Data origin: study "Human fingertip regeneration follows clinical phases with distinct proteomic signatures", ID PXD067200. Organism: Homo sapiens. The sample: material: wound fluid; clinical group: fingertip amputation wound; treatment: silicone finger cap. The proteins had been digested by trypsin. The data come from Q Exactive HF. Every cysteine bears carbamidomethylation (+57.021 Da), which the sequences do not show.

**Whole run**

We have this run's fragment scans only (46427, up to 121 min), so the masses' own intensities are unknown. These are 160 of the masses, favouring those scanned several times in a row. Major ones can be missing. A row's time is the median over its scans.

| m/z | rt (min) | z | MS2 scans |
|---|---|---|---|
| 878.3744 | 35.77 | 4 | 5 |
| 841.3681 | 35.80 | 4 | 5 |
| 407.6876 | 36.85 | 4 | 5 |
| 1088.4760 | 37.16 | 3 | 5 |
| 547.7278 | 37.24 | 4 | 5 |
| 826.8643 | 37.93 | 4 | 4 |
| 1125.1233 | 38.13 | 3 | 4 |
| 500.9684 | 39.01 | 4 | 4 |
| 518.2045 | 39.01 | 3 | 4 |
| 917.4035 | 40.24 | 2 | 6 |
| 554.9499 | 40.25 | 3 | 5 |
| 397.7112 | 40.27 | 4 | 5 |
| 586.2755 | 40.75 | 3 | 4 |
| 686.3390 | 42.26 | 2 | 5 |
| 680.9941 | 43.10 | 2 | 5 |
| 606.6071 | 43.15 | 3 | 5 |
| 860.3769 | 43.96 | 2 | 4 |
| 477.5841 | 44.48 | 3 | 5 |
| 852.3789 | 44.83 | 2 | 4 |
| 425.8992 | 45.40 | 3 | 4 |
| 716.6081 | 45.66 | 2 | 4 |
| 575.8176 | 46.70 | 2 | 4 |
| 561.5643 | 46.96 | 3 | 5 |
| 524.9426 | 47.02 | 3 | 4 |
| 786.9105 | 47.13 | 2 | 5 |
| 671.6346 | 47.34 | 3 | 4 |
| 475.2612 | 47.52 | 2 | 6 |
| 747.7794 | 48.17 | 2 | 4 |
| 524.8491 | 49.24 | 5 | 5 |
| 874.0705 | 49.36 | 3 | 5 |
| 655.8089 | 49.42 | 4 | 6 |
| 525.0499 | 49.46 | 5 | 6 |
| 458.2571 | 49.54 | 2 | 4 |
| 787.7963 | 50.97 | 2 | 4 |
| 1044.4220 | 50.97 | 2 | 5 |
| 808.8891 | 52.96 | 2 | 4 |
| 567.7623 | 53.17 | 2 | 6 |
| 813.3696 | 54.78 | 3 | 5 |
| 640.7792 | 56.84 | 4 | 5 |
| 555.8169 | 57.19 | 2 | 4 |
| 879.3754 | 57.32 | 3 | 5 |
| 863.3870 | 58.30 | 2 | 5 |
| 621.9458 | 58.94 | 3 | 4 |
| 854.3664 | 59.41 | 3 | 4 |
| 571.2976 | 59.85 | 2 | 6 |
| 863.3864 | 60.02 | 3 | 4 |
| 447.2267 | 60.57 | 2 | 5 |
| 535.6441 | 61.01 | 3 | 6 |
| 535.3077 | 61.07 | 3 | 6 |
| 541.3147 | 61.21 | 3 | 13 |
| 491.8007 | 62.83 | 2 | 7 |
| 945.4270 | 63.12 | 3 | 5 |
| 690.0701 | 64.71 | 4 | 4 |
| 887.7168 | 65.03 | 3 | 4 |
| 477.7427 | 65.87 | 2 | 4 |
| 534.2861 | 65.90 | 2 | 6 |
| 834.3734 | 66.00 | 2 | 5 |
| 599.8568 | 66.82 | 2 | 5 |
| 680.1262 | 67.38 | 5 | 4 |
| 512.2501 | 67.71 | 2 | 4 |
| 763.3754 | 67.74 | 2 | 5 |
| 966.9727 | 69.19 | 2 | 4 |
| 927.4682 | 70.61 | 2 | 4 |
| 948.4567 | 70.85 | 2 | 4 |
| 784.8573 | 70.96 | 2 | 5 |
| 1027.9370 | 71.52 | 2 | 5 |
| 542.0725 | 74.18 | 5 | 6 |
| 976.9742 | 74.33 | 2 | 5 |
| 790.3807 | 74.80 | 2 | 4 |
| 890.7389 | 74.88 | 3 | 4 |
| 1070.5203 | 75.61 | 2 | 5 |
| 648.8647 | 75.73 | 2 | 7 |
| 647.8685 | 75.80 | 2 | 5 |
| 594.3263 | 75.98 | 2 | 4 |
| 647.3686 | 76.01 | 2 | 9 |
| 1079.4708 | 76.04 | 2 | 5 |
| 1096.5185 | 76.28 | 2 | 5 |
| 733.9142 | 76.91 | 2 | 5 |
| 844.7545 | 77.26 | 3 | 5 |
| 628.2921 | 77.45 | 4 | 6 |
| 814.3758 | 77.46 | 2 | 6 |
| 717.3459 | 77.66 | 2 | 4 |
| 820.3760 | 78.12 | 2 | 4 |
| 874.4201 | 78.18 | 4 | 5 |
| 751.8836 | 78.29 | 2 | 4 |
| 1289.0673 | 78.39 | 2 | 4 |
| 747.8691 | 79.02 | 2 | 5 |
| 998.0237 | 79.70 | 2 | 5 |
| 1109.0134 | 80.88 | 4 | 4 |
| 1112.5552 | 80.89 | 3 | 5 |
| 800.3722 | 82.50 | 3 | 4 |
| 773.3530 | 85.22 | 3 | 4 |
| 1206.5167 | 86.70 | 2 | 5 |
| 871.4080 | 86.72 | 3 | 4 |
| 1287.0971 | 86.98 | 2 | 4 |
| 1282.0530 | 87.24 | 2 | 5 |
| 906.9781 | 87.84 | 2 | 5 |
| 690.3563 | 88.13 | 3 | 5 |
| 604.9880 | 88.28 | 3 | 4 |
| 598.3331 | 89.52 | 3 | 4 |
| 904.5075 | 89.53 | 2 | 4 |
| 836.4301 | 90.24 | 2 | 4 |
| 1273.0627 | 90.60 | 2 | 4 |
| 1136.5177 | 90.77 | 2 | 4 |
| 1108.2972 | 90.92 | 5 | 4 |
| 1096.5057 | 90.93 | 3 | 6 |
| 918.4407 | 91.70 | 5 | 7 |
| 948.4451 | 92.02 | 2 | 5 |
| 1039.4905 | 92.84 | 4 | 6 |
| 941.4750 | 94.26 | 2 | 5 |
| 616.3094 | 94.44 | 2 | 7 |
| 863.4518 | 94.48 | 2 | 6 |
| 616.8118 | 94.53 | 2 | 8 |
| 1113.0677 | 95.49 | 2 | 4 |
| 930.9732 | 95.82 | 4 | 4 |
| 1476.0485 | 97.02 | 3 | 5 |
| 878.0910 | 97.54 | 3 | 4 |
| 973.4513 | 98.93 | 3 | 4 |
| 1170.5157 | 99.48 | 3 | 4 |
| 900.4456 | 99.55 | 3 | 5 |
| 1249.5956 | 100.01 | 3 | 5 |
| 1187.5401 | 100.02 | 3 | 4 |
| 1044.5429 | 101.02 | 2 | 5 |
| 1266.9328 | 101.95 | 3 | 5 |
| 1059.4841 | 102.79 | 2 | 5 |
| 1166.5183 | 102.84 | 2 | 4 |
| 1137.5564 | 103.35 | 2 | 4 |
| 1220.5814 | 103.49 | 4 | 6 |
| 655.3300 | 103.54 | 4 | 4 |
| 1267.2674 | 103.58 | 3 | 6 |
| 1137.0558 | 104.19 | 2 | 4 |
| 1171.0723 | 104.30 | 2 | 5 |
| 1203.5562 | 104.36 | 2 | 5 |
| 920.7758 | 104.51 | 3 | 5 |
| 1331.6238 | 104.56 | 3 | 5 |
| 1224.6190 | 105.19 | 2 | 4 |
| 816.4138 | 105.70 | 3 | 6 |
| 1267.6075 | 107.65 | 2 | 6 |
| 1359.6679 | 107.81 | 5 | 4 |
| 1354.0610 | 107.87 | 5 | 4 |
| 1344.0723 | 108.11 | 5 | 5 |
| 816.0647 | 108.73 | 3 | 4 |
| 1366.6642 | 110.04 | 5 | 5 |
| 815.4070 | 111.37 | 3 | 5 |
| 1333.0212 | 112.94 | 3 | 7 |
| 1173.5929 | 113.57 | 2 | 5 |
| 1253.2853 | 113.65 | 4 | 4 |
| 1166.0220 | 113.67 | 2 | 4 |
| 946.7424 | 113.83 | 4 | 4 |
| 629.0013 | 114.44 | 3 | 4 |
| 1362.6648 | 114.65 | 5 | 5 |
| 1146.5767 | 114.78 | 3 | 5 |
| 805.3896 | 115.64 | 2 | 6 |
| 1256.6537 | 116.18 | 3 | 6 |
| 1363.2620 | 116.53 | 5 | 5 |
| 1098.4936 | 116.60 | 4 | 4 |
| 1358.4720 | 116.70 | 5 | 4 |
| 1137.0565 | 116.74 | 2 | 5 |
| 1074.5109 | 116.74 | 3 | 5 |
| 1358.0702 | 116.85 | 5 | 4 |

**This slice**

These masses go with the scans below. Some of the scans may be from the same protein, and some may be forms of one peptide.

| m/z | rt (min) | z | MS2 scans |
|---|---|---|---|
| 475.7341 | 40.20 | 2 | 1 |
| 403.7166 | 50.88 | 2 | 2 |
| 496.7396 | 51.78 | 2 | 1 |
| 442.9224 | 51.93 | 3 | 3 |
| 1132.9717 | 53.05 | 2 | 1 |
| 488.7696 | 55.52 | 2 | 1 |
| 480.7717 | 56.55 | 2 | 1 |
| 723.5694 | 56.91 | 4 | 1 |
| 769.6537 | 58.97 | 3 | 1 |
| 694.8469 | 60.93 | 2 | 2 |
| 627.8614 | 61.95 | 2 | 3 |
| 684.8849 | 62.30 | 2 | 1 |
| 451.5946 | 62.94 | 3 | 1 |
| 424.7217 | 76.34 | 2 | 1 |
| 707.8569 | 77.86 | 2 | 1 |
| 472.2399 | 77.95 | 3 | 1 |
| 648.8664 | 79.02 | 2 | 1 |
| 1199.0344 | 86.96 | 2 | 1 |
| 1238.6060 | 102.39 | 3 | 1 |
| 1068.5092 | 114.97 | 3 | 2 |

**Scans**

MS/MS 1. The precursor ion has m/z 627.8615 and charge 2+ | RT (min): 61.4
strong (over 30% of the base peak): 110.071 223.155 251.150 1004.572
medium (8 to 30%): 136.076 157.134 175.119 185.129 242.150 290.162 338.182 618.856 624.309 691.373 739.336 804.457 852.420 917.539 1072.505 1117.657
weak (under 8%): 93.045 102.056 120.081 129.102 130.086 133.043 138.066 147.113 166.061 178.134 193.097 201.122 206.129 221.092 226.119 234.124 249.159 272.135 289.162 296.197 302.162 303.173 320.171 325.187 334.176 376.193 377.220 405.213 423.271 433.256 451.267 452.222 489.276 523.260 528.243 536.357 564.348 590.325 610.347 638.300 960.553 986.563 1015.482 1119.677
Ion assignments:
- y1, 175.119
- y2, 289.162
- y3, 376.193
- y4, 489.276
- y5, 590.325
- y6, 691.373
- y7, 804.457
- y8, 917.539
- y9, 1004.572
- y10, 1117.657
- b2, 251.150
- b3, 338.182
- b4, 451.267
- b5, 564.348
- y2-17, 272.135
- y9-18, 986.563
- b3-18, 320.171
- b4-18, 433.256
- a2, 223.155
- a4, 423.271
- a5, 536.357
- p-18^2, 618.856
- internal LS, 201.122
- immonium H, 110.071
Leading candidate: HLSLLTTLSNR - near certain, 99%

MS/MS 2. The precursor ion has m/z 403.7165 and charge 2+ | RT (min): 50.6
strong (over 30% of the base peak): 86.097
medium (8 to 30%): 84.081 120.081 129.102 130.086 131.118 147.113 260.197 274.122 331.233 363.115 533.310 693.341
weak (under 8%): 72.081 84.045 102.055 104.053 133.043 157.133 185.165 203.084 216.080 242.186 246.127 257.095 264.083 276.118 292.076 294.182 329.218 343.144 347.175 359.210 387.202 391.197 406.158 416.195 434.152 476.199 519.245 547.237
Ion assignments:
- y1, 147.113
- y2, 260.197
- y3, 331.233
- y5, 533.310
- y6, 693.341
- y6^2, 347.175
- b2, 274.122
- b4, 476.199
- b5, 547.237
- y1-18, 129.102
- y1-17, 130.086
- y2-18, 242.186
- a2, 246.127
- a5, 519.245
- internal MA, 203.084
- internal CM-28, 264.083
- internal CM, 292.076
- internal CMA, 363.115
- internal CMAA, 434.152
- immonium K-17, 84.081
- immonium L/I, 86.097
- immonium M, 104.053
- immonium C(cam), 133.043
Leading candidate: LCMAALK - near certain, 99%

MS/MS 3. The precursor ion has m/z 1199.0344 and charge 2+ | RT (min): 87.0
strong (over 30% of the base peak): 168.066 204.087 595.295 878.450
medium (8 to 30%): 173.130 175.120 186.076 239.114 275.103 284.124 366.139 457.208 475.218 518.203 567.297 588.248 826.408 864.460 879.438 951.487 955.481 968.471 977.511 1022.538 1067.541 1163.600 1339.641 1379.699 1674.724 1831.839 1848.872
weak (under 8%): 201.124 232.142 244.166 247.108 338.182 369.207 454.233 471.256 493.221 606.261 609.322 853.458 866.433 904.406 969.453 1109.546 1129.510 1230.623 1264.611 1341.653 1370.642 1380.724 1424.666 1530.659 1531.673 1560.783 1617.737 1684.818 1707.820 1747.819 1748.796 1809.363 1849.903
Ion assignments:
- y4, 567.297
- y7, 864.460
- y8, 951.487
- y9, 1022.538
- y10, 1109.546
- y12, 1370.642
- y13, 1530.659
- y14, 1617.737
- y15, 1674.724
- b4, 493.221
- b2-18, 275.103
- b4-18, 475.218
- b5-18, 606.261
- y13 M+1, 1531.673
Leading candidate: [Acetyl]-SYLSMVGSCCTSASPTVCFLK - very likely, 85%

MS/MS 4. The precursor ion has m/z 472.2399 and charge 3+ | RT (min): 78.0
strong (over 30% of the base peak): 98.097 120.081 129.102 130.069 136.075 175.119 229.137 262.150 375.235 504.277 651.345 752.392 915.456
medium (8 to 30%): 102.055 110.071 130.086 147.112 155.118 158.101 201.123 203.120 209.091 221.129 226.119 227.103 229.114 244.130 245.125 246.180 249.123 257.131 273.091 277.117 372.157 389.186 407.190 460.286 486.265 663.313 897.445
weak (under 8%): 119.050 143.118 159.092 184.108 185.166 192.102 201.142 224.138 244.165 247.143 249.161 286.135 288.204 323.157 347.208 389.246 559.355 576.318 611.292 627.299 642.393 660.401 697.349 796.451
Ion assignments:
- y1, 175.119
- y2, 262.150
- y3, 375.235
- y4, 504.277
- y5, 651.345
- y6, 752.392
- y7, 915.456
- b2, 257.131
- b3, 372.157
- b5, 663.313
- y2-17, 245.125
- y4-18, 486.265
- y4-17^2, 244.130
- y7-18, 897.445
- b5-18^2, 323.157
- a1, 98.097
- a2, 229.137
- internal LS, 201.123
- internal TF-28, 221.129
- internal TF, 249.123
- internal FE, 277.117
- internal DKY, 407.190
- immonium E, 102.055
- immonium F, 120.081
- immonium Y, 136.075
Leading candidate: [Delta:H(2)C(2)]-VMDKYTFELSR - very likely, 90%

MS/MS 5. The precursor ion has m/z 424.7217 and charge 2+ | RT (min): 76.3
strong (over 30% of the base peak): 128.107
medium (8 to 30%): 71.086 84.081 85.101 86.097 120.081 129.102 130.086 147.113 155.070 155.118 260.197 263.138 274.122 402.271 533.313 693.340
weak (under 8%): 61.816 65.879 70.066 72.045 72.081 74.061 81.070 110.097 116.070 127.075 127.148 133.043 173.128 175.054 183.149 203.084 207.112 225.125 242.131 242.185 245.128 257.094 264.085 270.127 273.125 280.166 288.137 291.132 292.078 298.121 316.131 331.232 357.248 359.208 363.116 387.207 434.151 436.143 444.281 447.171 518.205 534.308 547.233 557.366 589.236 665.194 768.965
Relative to scan 2, the neutral mass is about 42.01 Da heavier. Recurring here: that scan's y1, y2, y3, y5 and y6. Moved by the same mass: that scan's b2 to 316.131, b4 to 518.205, b5 to 589.236.
Ion assignments:
- y1, 147.113
- y2, 260.197
- y3, 331.232
- y4, 402.271
- y5, 533.313
- y6, 693.340
- b2, 316.131
- b3, 447.171
- b4, 518.205
- b5, 589.236
- y1-18, 129.102
- y1-17, 130.086
- y2-18, 242.185
- b2-18, 298.121
- a1, 128.107
- a2, 288.137
- internal MA, 203.084
- internal CM-28, 264.085
- internal MAA, 274.122
- internal CM, 292.078
- internal CMA, 363.116
- internal MAAL, 387.207
- internal CMAA, 434.151
- immonium K-17, 84.081
- immonium L/I, 86.097
- immonium C(cam), 133.043
Leading candidate: [Acetyl]-LCMAALK - very likely, 85%

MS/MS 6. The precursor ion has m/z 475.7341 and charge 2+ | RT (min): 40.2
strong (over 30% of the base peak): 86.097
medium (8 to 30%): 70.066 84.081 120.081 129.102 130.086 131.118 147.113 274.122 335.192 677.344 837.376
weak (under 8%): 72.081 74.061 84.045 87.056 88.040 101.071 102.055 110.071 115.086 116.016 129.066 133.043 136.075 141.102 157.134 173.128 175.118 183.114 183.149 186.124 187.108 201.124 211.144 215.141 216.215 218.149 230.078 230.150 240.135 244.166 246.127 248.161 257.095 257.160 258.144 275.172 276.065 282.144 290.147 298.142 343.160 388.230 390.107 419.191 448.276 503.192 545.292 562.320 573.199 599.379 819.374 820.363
Ion assignments:
- y1, 147.113
- y2, 248.161
- y3, 335.192
- y4, 448.276
- y5, 562.320
- y6, 677.344
- y7, 837.376
- y7^2, 419.191
- b2, 274.122
- b4, 503.192
- y1-18, 129.102
- y1-17, 130.086
- y2-18, 230.150
- y5-17, 545.292
- y7-18, 819.374
- a2, 246.127
- internal LS-28, 173.128
- internal LS-18, 183.114
- internal LS, 201.124
- internal DN, 230.078
- internal CD, 276.065
- internal DNL, 343.160
- internal CDN, 390.107
- immonium T, 74.061
- immonium K-17, 84.081
- immonium L/I, 86.097
- immonium N, 87.056
- immonium D, 88.040
- immonium C(cam), 133.043
Leading candidate: LCDNLSTK - near certain, 99%

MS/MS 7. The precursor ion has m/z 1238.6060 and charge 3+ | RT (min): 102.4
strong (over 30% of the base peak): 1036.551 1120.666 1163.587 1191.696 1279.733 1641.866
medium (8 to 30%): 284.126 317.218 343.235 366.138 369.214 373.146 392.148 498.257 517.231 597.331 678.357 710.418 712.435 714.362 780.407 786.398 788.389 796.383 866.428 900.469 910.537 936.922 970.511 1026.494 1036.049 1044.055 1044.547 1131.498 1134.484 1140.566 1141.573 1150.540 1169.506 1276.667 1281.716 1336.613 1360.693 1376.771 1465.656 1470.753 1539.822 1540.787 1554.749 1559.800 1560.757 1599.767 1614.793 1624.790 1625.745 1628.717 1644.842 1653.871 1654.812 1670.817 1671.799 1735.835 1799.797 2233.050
Ion assignments:
- y4, 498.257
- y5, 597.331
- y6, 710.418
- y8, 910.537
- y10, 1120.666
- y11, 1191.696
- y13, 1376.771
- y14, 1539.822
- y15, 1653.871
- y29^2, 1735.835
- b14^2, 936.922
- b18^2, 1169.506
- b6-17, 786.398
- b8-18, 970.511
- b27-18^2, 1599.767
- internal APLS, 369.214
Leading candidate: KDPK[Trimethyl]EYANQFMWEYSTNYGQAPLSLLVSYTK - long shot, 25%; or K[Trimethyl]DPKEYANQFMWEYSTNYGQAPLSLLVSYTK - long shot, 10%

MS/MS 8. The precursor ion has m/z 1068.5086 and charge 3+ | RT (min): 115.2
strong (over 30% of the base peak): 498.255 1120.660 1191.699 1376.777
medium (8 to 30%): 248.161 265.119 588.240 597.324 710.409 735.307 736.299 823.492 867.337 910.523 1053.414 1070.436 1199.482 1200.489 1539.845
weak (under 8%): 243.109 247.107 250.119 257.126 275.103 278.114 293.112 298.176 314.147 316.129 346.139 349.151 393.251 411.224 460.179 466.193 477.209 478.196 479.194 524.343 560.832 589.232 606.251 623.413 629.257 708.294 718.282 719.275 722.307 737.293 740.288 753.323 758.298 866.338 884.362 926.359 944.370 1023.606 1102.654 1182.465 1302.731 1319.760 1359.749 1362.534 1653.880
Ion assignments:
- y2, 248.161
- y3, 411.224
- y4, 498.255
- y5, 597.324
- y6, 710.409
- y7, 823.492
- y8, 910.523
- y9, 1023.606
- y10, 1120.660
- y10^2, 560.832
- y11, 1191.699
- y12, 1319.760
- y13, 1376.777
- y14, 1539.845
- y15, 1653.880
- b2, 293.112
- b4, 478.196
- b5, 606.251
- b6, 753.323
- b7, 884.362
- b8, 1070.436
- b9, 1199.482
- b10, 1362.534
- y10-18, 1102.654
- y12-17, 1302.731
- y13-17, 1359.749
- b2-18, 275.103
- b3-18, 346.139
- b4-18, 460.179
- b5-18, 588.240
- b5-17, 589.232
- b6-18, 735.307
- b6-17, 736.299
- b7-17, 867.337
- b8-17, 1053.414
- b9-17, 1182.465
- a2, 265.119
- internal NQ, 243.109
- internal NY-28, 250.119
- internal GQA, 257.126
- internal NY, 278.114
- internal PLS, 298.176
- internal ANQ, 314.147
- internal WE, 316.129
- internal YAN, 349.151
- internal YSTN, 466.193
- internal YANQ, 477.209
- internal WEY, 479.194
- internal PLSLL, 524.343
- internal PLSLLV, 623.413
- b9 M+1, 1200.489
Leading candidate: EYANQFMWEYSTNYGQAPLSLLVSYTK - near certain, 99%

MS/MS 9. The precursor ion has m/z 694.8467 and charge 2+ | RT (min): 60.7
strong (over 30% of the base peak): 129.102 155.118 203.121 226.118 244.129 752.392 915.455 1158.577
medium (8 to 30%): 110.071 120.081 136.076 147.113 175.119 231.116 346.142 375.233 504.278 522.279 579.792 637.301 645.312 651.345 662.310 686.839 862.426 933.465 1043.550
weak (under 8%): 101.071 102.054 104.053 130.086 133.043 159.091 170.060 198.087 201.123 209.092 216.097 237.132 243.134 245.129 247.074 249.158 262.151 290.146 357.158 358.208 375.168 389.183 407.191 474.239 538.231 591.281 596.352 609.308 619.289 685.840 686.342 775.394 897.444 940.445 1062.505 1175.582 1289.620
Compared with scan 4, this peptide measures about 26.02 Da lighter. The peaks in common include that scan's y1, y2, y3, y4, y5, y6 and y7. Moved by the same mass: that scan's b2 to 231.116, b3 to 346.142, b5 to 637.301.
Ion assignments:
- y1, 175.119
- y2, 262.151
- y3, 375.233
- y4, 504.278
- y5, 651.345
- y6, 752.392
- y7, 915.455
- y8, 1043.550
- y8^2, 522.279
- y9, 1158.577
- y9^2, 579.792
- y10, 1289.620
- y10^2, 645.312
- b2, 231.116
- b3, 346.142
- b4, 474.239
- b5, 637.301
- y3-17, 358.208
- y7-18, 897.444
- b5-18, 619.289
- a2, 203.121
- a5, 609.308
- p-18^2, 685.840
- internal LS, 201.123
- internal EL, 243.134
- internal DK, 244.129
- internal MD, 247.074
- internal MDK, 375.168
- internal DKY, 407.191
- internal MDKY, 538.231
- immonium E, 102.054
- immonium M, 104.053
- immonium F, 120.081
- immonium Y, 136.076
- p-18^2 M+1, 686.342
Leading candidate: VMDKYTFELSR - near certain, 99%

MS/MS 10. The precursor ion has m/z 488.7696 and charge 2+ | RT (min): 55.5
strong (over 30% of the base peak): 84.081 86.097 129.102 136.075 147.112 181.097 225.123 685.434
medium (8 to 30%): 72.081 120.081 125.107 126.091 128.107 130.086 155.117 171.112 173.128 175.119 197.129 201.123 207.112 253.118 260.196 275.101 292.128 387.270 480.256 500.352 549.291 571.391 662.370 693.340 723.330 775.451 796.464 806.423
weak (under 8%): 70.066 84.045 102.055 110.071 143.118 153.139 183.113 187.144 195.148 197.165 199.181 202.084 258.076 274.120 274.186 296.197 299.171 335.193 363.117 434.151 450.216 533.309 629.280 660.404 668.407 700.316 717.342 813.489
Compared with scan 5, this peptide measures about 128.10 Da heavier. The peaks in common include that scan's y1, y2, y5 and y6. Moved by the same mass: scan 5's b5 to 717.342 (b6 here).
Ion assignments:
- y1, 147.112
- y2, 260.196
- y5, 533.309
- y6, 693.340
- y7, 806.423
- b1, 171.112
- b6, 717.342
- y1-18, 129.102
- y1-17, 130.086
- b5-17, 629.280
- b6-17, 700.316
- a1, 143.118
- p-17^2, 480.256
- internal MAA, 274.120
- internal CMA, 363.117
- internal CMAA, 434.151
- immonium K-17, 84.081
- immonium L/I, 86.097
Leading candidate: [Acetyl]-KLCMAALK - likely, 70%; or K[Acetyl]LCMAALK - long shot, 20%

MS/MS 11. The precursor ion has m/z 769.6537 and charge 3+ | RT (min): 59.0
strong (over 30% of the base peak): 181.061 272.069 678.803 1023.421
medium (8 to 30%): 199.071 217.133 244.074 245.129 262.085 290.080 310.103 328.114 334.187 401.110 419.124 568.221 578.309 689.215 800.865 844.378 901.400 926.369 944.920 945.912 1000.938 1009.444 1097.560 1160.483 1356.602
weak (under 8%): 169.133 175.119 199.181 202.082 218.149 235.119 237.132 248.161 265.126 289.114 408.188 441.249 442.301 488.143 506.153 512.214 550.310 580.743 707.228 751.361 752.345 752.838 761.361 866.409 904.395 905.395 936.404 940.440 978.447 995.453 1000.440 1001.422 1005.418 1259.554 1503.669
Ion assignments:
- y2, 248.161
- y3, 408.188
- y4, 568.221
- y8, 926.369
- y9, 1023.421
- y9^2, 512.214
- y10, 1160.483
- y10^2, 580.743
- y11, 1259.554
- y12, 1356.602
- y12^2, 678.803
- y13, 1503.669
- y13^2, 752.345
- y14^2, 800.865
- y15^2, 844.378
- y16^2, 901.400
- y17^2, 944.920
- y18^2, 1009.444
- b2, 290.080
- b3, 419.124
- b4, 506.153
- b6, 707.228
- y9-18, 1005.418
- y17-17^2, 936.404
- y18-18^2, 1000.440
- y18-17^2, 1000.938
- b2-18, 272.069
- b3-18, 401.110
- b4-18, 488.143
- b6-18, 689.215
- a2, 262.085
- internal SN, 202.082
- internal PF-28, 217.133
- internal HP, 235.119
- internal VH, 237.132
- internal PF, 245.129
- internal SNS, 289.114
- internal PVH, 334.187
- internal PFPV, 441.249
- internal PFPVH, 578.309
Leading candidate: [Acetyl]-SCESNSPFPVHPGTAECCTK - very likely, 85%

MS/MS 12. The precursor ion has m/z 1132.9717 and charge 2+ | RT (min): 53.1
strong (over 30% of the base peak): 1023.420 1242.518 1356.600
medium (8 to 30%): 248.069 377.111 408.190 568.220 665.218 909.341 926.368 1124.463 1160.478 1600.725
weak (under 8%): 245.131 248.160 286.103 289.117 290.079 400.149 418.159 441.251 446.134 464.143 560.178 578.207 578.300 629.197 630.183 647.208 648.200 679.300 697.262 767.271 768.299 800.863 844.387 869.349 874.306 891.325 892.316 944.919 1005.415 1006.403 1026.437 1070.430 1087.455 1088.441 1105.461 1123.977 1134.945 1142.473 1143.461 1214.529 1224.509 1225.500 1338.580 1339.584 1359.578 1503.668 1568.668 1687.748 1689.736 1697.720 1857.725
Compared with scan 11, the neutral mass is about 42.01 Da lighter. The peaks in common include that scan's y8, y9, y10, y12, y13, y14^2, y15^2 and y17^2. Moved by the same mass: scan 11's b2 to 248.069, b3 to 377.111, b4 to 464.143, b6 to 665.218.
Ion assignments:
- y2, 248.160
- y3, 408.190
- y4, 568.220
- y5, 697.262
- y6, 768.299
- y7, 869.349
- y8, 926.368
- y9, 1023.420
- y10, 1160.478
- y12, 1356.600
- y13, 1503.668
- y14, 1600.725
- y14^2, 800.863
- y15, 1687.748
- y15^2, 844.387
- y17^2, 944.919
- b2, 248.069
- b3, 377.111
- b4, 464.143
- b6, 665.218
- b8, 909.341
- b10, 1105.461
- b11, 1242.518
- b15, 1568.668
- b16, 1697.720
- y9-18, 1005.415
- y10-18, 1142.473
- y10-17, 1143.461
- y12-18, 1338.580
- b4-18, 446.134
- b5-18, 560.178
- b6-18, 647.208
- b8-18, 891.325
- b8-17, 892.316
- b10-18, 1087.455
- b10-17, 1088.441
- b11-18, 1224.509
- b11-17, 1225.500
- a11, 1214.529
- p-17^2, 1124.463
- internal CE, 290.079
- internal ESNS, 418.159
- internal PFPV, 441.251
- y12-18 M+1, 1339.584
Leading candidate: SCESNSPFPVHPGTAECCTK - near certain, 99%

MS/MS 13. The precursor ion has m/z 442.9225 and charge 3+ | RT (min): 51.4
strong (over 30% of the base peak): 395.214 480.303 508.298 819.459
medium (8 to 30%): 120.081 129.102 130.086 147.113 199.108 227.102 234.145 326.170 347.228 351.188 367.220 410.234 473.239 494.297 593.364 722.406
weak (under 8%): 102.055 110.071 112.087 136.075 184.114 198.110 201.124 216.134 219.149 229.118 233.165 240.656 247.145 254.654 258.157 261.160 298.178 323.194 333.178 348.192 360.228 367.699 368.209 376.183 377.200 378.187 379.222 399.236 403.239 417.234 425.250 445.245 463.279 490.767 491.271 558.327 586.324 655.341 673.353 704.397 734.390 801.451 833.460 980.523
Ion assignments:
- y1, 147.113
- y2, 234.145
- y3, 347.228
- y4, 494.297
- y5, 593.364
- y6, 722.406
- y7, 819.459
- y7^2, 410.234
- b2, 258.157
- b3, 395.214
- b3^2, 198.110
- b4, 508.298
- b4^2, 254.654
- b6, 734.390
- b6^2, 367.699
- b7, 833.460
- b7^2, 417.234
- b8, 980.523
- b8^2, 490.767
- y1-18, 129.102
- y1-17, 130.086
- y2-18, 216.134
- y6-18, 704.397
- y7-18, 801.451
- b3-18, 377.200
- b3-17, 378.187
- b4-17, 491.271
- a3, 367.220
- a4, 480.303
- internal PE-28, 199.108
- internal LS, 201.124
- internal VF-28, 219.149
- internal PE, 227.102
- internal EV, 229.118
- internal FL-28, 233.165
- internal VF, 247.145
- internal FL, 261.160
- internal PEV, 326.170
- internal FLS, 348.192
- internal VFL, 360.228
- internal EVF, 376.183
- internal PEVF, 473.239
- internal PEVFL, 586.324
- internal PEVFLS, 673.353
- immonium E, 102.055
- immonium H, 110.071
- immonium R-17, 112.087
- immonium F, 120.081
Leading candidate: RTHLPEVFLSK - near certain, 99%

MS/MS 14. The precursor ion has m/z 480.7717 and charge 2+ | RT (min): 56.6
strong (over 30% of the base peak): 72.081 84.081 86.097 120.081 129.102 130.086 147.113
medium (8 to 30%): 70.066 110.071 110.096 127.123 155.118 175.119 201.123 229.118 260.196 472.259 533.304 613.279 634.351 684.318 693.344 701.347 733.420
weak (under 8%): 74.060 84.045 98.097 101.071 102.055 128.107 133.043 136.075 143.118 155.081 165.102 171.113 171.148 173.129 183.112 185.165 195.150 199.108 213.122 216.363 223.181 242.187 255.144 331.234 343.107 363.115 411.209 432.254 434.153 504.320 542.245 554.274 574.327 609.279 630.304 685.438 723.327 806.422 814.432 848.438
Against scan 2, this peptide measures about 154.11 Da heavier. Recurring here: scan 2's y1, y2, y3, y5 and y6. Shifted by that mass: scan 2's b4 to 630.304 (b5 here), b5 to 701.347 (b6 here).
Ion assignments:
- y1, 147.113
- y2, 260.196
- y3, 331.234
- y5, 533.304
- y6, 693.344
- y7, 806.422
- b1, 155.118
- b5, 630.304
- b6, 701.347
- b7, 814.432
- y1-18, 129.102
- y1-17, 130.086
- y2-18, 242.187
- b3-17, 411.209
- b4-17, 542.245
- b5-17, 613.279
- b6-17, 684.318
- a1, 127.123
- p-17^2, 472.259
- internal CMA, 363.115
- internal CMAA, 434.153
- immonium K-17, 84.081
- immonium L/I, 86.097
- immonium C(cam), 133.043
Leading candidate: [Delta:H(2)C(2)]-KLCMAALK - very likely, 90%

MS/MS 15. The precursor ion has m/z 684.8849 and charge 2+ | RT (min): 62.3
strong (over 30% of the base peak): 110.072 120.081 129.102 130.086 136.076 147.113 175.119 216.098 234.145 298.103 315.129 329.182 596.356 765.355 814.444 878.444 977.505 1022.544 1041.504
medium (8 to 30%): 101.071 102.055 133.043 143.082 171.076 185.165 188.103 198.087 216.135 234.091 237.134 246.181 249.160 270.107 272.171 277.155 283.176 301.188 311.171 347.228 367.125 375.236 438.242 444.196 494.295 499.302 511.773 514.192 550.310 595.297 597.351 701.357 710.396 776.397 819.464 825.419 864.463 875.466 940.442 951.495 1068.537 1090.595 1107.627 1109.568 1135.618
Ion assignments:
- y1, 147.113
- y2, 234.145
- y3, 347.228
- y4, 494.295
- y7, 819.464
- b4, 550.310
- b6, 776.397
- b7, 875.466
- b7^2, 438.242
- b8, 1022.544
- b8^2, 511.773
- b9, 1135.618
- y1-18, 129.102
- y1-17, 130.086
- y2-18, 216.135
- a2, 272.171
- a9, 1107.627
- immonium E, 102.055
- immonium H, 110.072
- immonium F, 120.081
Leading candidate: [Acetyl]-RTHLPEVFLSK - long shot, 35%

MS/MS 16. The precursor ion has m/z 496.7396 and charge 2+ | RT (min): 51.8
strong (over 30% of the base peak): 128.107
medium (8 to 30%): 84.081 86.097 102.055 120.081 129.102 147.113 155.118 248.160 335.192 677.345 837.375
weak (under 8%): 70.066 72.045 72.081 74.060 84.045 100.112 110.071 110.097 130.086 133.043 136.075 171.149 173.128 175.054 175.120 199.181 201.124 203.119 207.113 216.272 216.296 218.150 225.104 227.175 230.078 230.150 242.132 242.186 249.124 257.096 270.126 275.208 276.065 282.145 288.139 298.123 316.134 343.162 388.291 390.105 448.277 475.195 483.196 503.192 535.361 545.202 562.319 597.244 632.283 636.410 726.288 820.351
Relative to scan 6, this peptide measures about 42.01 Da heavier. Shared peaks include that scan's y1, y2, y3, y4, y5, y6 and y7. Moved by the same mass: scan 6's b2 to 316.134, b4 to 545.202.
Ion assignments:
- y1, 147.113
- y2, 248.160
- y3, 335.192
- y4, 448.277
- y5, 562.319
- y6, 677.345
- y7, 837.375
- b2, 316.134
- b4, 545.202
- y1-18, 129.102
- y1-17, 130.086
- y2-18, 230.150
- y7-17, 820.351
- b2-18, 298.123
- a1, 128.107
- a2, 288.139
- internal LS-28, 173.128
- internal LS, 201.124
- internal DN, 230.078
- internal CD, 276.065
- internal DNL, 343.162
- internal CDN, 390.105
- internal CDNL, 503.192
- immonium T, 74.060
- immonium K-17, 84.081
- immonium L/I, 86.097
- immonium C(cam), 133.043
Leading candidate: [Acetyl]-LCDNLSTK - very likely, 85%

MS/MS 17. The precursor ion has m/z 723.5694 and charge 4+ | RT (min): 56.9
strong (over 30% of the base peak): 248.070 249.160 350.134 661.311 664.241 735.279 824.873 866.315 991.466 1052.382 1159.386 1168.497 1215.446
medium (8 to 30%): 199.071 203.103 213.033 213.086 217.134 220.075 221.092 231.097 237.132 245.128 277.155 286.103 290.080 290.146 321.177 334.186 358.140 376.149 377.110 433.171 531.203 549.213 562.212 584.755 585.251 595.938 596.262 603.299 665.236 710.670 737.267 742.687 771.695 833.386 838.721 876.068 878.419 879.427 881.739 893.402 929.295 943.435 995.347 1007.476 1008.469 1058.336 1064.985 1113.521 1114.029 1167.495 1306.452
Ion assignments: no ion series assigned
Leading candidate: no confident match

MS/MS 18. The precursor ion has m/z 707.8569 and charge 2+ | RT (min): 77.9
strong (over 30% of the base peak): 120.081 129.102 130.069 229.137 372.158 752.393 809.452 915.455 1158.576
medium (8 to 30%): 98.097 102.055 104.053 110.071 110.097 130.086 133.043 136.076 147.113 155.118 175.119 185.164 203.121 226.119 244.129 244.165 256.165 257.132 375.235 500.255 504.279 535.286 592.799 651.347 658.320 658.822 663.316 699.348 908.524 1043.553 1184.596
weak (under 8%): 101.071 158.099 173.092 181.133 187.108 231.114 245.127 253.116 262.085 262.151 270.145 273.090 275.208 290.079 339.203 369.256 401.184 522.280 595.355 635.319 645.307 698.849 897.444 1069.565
Same neutral mass and time as scan 4, whose b3, b5, y2, y3, y4, y5, y6 and y7 recur. So it is probably the same peptide, though this scan can't settle it alone.
Ion assignments: no ion series assigned
Leading candidate: no peptide assigned

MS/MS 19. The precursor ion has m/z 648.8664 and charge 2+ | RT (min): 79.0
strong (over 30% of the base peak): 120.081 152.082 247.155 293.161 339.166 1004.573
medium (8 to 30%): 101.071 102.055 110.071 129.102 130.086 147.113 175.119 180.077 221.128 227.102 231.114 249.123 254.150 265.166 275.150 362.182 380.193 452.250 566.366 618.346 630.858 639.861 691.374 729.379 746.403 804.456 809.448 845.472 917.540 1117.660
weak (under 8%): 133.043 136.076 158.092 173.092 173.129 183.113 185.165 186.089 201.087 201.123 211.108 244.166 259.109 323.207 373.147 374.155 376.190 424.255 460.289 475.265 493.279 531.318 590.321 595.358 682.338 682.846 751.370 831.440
Compared with scan 1, the neutral mass is about 42.01 Da heavier. The peaks in common include that scan's y1, y3, y5, y6, y7, y8, y9 and y10. Shifted by that mass: that scan's b2 to 293.161, b3 to 380.193, b4 to 493.279.
Ion assignments:
- y1, 175.119
- y3, 376.190
- y5, 590.321
- y6, 691.374
- y7, 804.456
- y8, 917.540
- y9, 1004.573
- y10, 1117.660
- b1, 180.077
- b2, 293.161
- b3, 380.193
- b4, 493.279
- y1-17, 158.092
- b2-18, 275.150
- b3-18, 362.182
- b4-18, 475.265
- a1, 152.082
- a2, 265.166
- p-18^2, 639.861
- internal LS-28, 173.129
- internal LS-18, 183.113
- internal LS, 201.123
- immonium H, 110.071
Leading candidate: [Acetyl]-HLSLLTTLSNR - very likely, 85%

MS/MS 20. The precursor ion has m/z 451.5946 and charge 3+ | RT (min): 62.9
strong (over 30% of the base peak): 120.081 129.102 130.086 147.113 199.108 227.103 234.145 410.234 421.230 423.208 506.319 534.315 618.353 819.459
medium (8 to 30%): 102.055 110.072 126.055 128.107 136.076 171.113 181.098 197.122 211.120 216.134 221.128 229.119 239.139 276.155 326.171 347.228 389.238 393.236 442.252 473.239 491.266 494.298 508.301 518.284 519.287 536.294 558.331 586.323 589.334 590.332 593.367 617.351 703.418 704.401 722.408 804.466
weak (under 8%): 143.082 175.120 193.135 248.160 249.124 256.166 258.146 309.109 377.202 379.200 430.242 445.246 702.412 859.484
Relative to scan 13, the neutral mass is about 26.02 Da heavier. Shared peaks include that scan's y1, y2, y3, y4, y5, y6, y7 and y7^2. Shifted by that mass, divided by the ion's charge: scan 13's b3 to 421.230, b3^2 to 211.120, b4 to 534.315, b7 to 859.484, b7^2 to 430.242.
Ion assignments:
- y1, 147.113
- y2, 234.145
- y3, 347.228
- y4, 494.298
- y5, 593.367
- y6, 722.408
- y7, 819.459
- y7^2, 410.234
- b3, 421.230
- b3^2, 211.120
- b4, 534.315
- b7, 859.484
- b7^2, 430.242
- y1-18, 129.102
- y1-17, 130.086
- y2-18, 216.134
- y4-17^2, 239.139
- y6-18, 704.401
- a3, 393.236
- a4, 506.319
- internal PE-28, 199.108
- internal PE, 227.103
- internal EV, 229.119
- internal PEV, 326.171
- internal PEVF, 473.239
- internal PEVFL, 586.323
- immonium E, 102.055
- immonium H, 110.072
- immonium F, 120.081
Leading candidate: [Delta:H(2)C(2)]-RTHLPEVFLSK - likely, 75%

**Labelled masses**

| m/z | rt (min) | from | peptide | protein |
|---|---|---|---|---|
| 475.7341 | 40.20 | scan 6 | LCDNLSTK | GC |
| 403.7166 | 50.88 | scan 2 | LCMAALK | GC |
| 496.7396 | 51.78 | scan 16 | [Acetyl]-LCDNLSTK | GC |
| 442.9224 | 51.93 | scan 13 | RTHLPEVFLSK | GC |
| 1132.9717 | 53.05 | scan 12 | SCESNSPFPVHPGTAECCTK | GC |
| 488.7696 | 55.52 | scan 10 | [Acetyl]-KLCMAALK (site uncertain) | GC |
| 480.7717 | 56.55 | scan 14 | [Delta:H(2)C(2)]-KLCMAALK | GC |
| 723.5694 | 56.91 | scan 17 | unlabelled | - |
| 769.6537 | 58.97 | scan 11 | [Acetyl]-SCESNSPFPVHPGTAECCTK | GC |
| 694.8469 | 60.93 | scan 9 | VMDKYTFELSR | GC |
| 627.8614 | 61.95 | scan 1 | HLSLLTTLSNR | GC |
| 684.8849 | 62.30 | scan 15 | [Acetyl]-RTHLPEVFLSK (only a guess) | GC, if the peptide is right |
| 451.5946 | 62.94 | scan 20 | [Delta:H(2)C(2)]-RTHLPEVFLSK (uncertain) | GC, if the peptide is right |
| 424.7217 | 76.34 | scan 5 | [Acetyl]-LCMAALK | GC |
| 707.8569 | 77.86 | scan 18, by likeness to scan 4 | [Delta:H(2)C(2)]-VMDKYTFELSR | GC |
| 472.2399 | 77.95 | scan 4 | [Delta:H(2)C(2)]-VMDKYTFELSR | GC |
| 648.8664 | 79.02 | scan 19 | [Acetyl]-HLSLLTTLSNR | GC |
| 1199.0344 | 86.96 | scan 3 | [Acetyl]-SYLSMVGSCCTSASPTVCFLK | GC |
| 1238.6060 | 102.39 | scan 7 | KDPK[Trimethyl]EYANQFMWEYSTNYGQAPLSLLVSYTK (only a guess) | GC, if the peptide is right |
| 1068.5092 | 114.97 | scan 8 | EYANQFMWEYSTNYGQAPLSLLVSYTK | GC |

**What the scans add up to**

- Scans 1, 2, 3, 4, 5, 6, 8, 9, 10, 11, 12, 13, 14, 16 and 19: 9 peptides of Vitamin D-binding protein (GC, P02774). These scans cover residues 95-114, 120-127, 154-201, 208-218, 285-292 and 342-363 of its 474 residues. Scans 7, 15 and 20 may belong here too.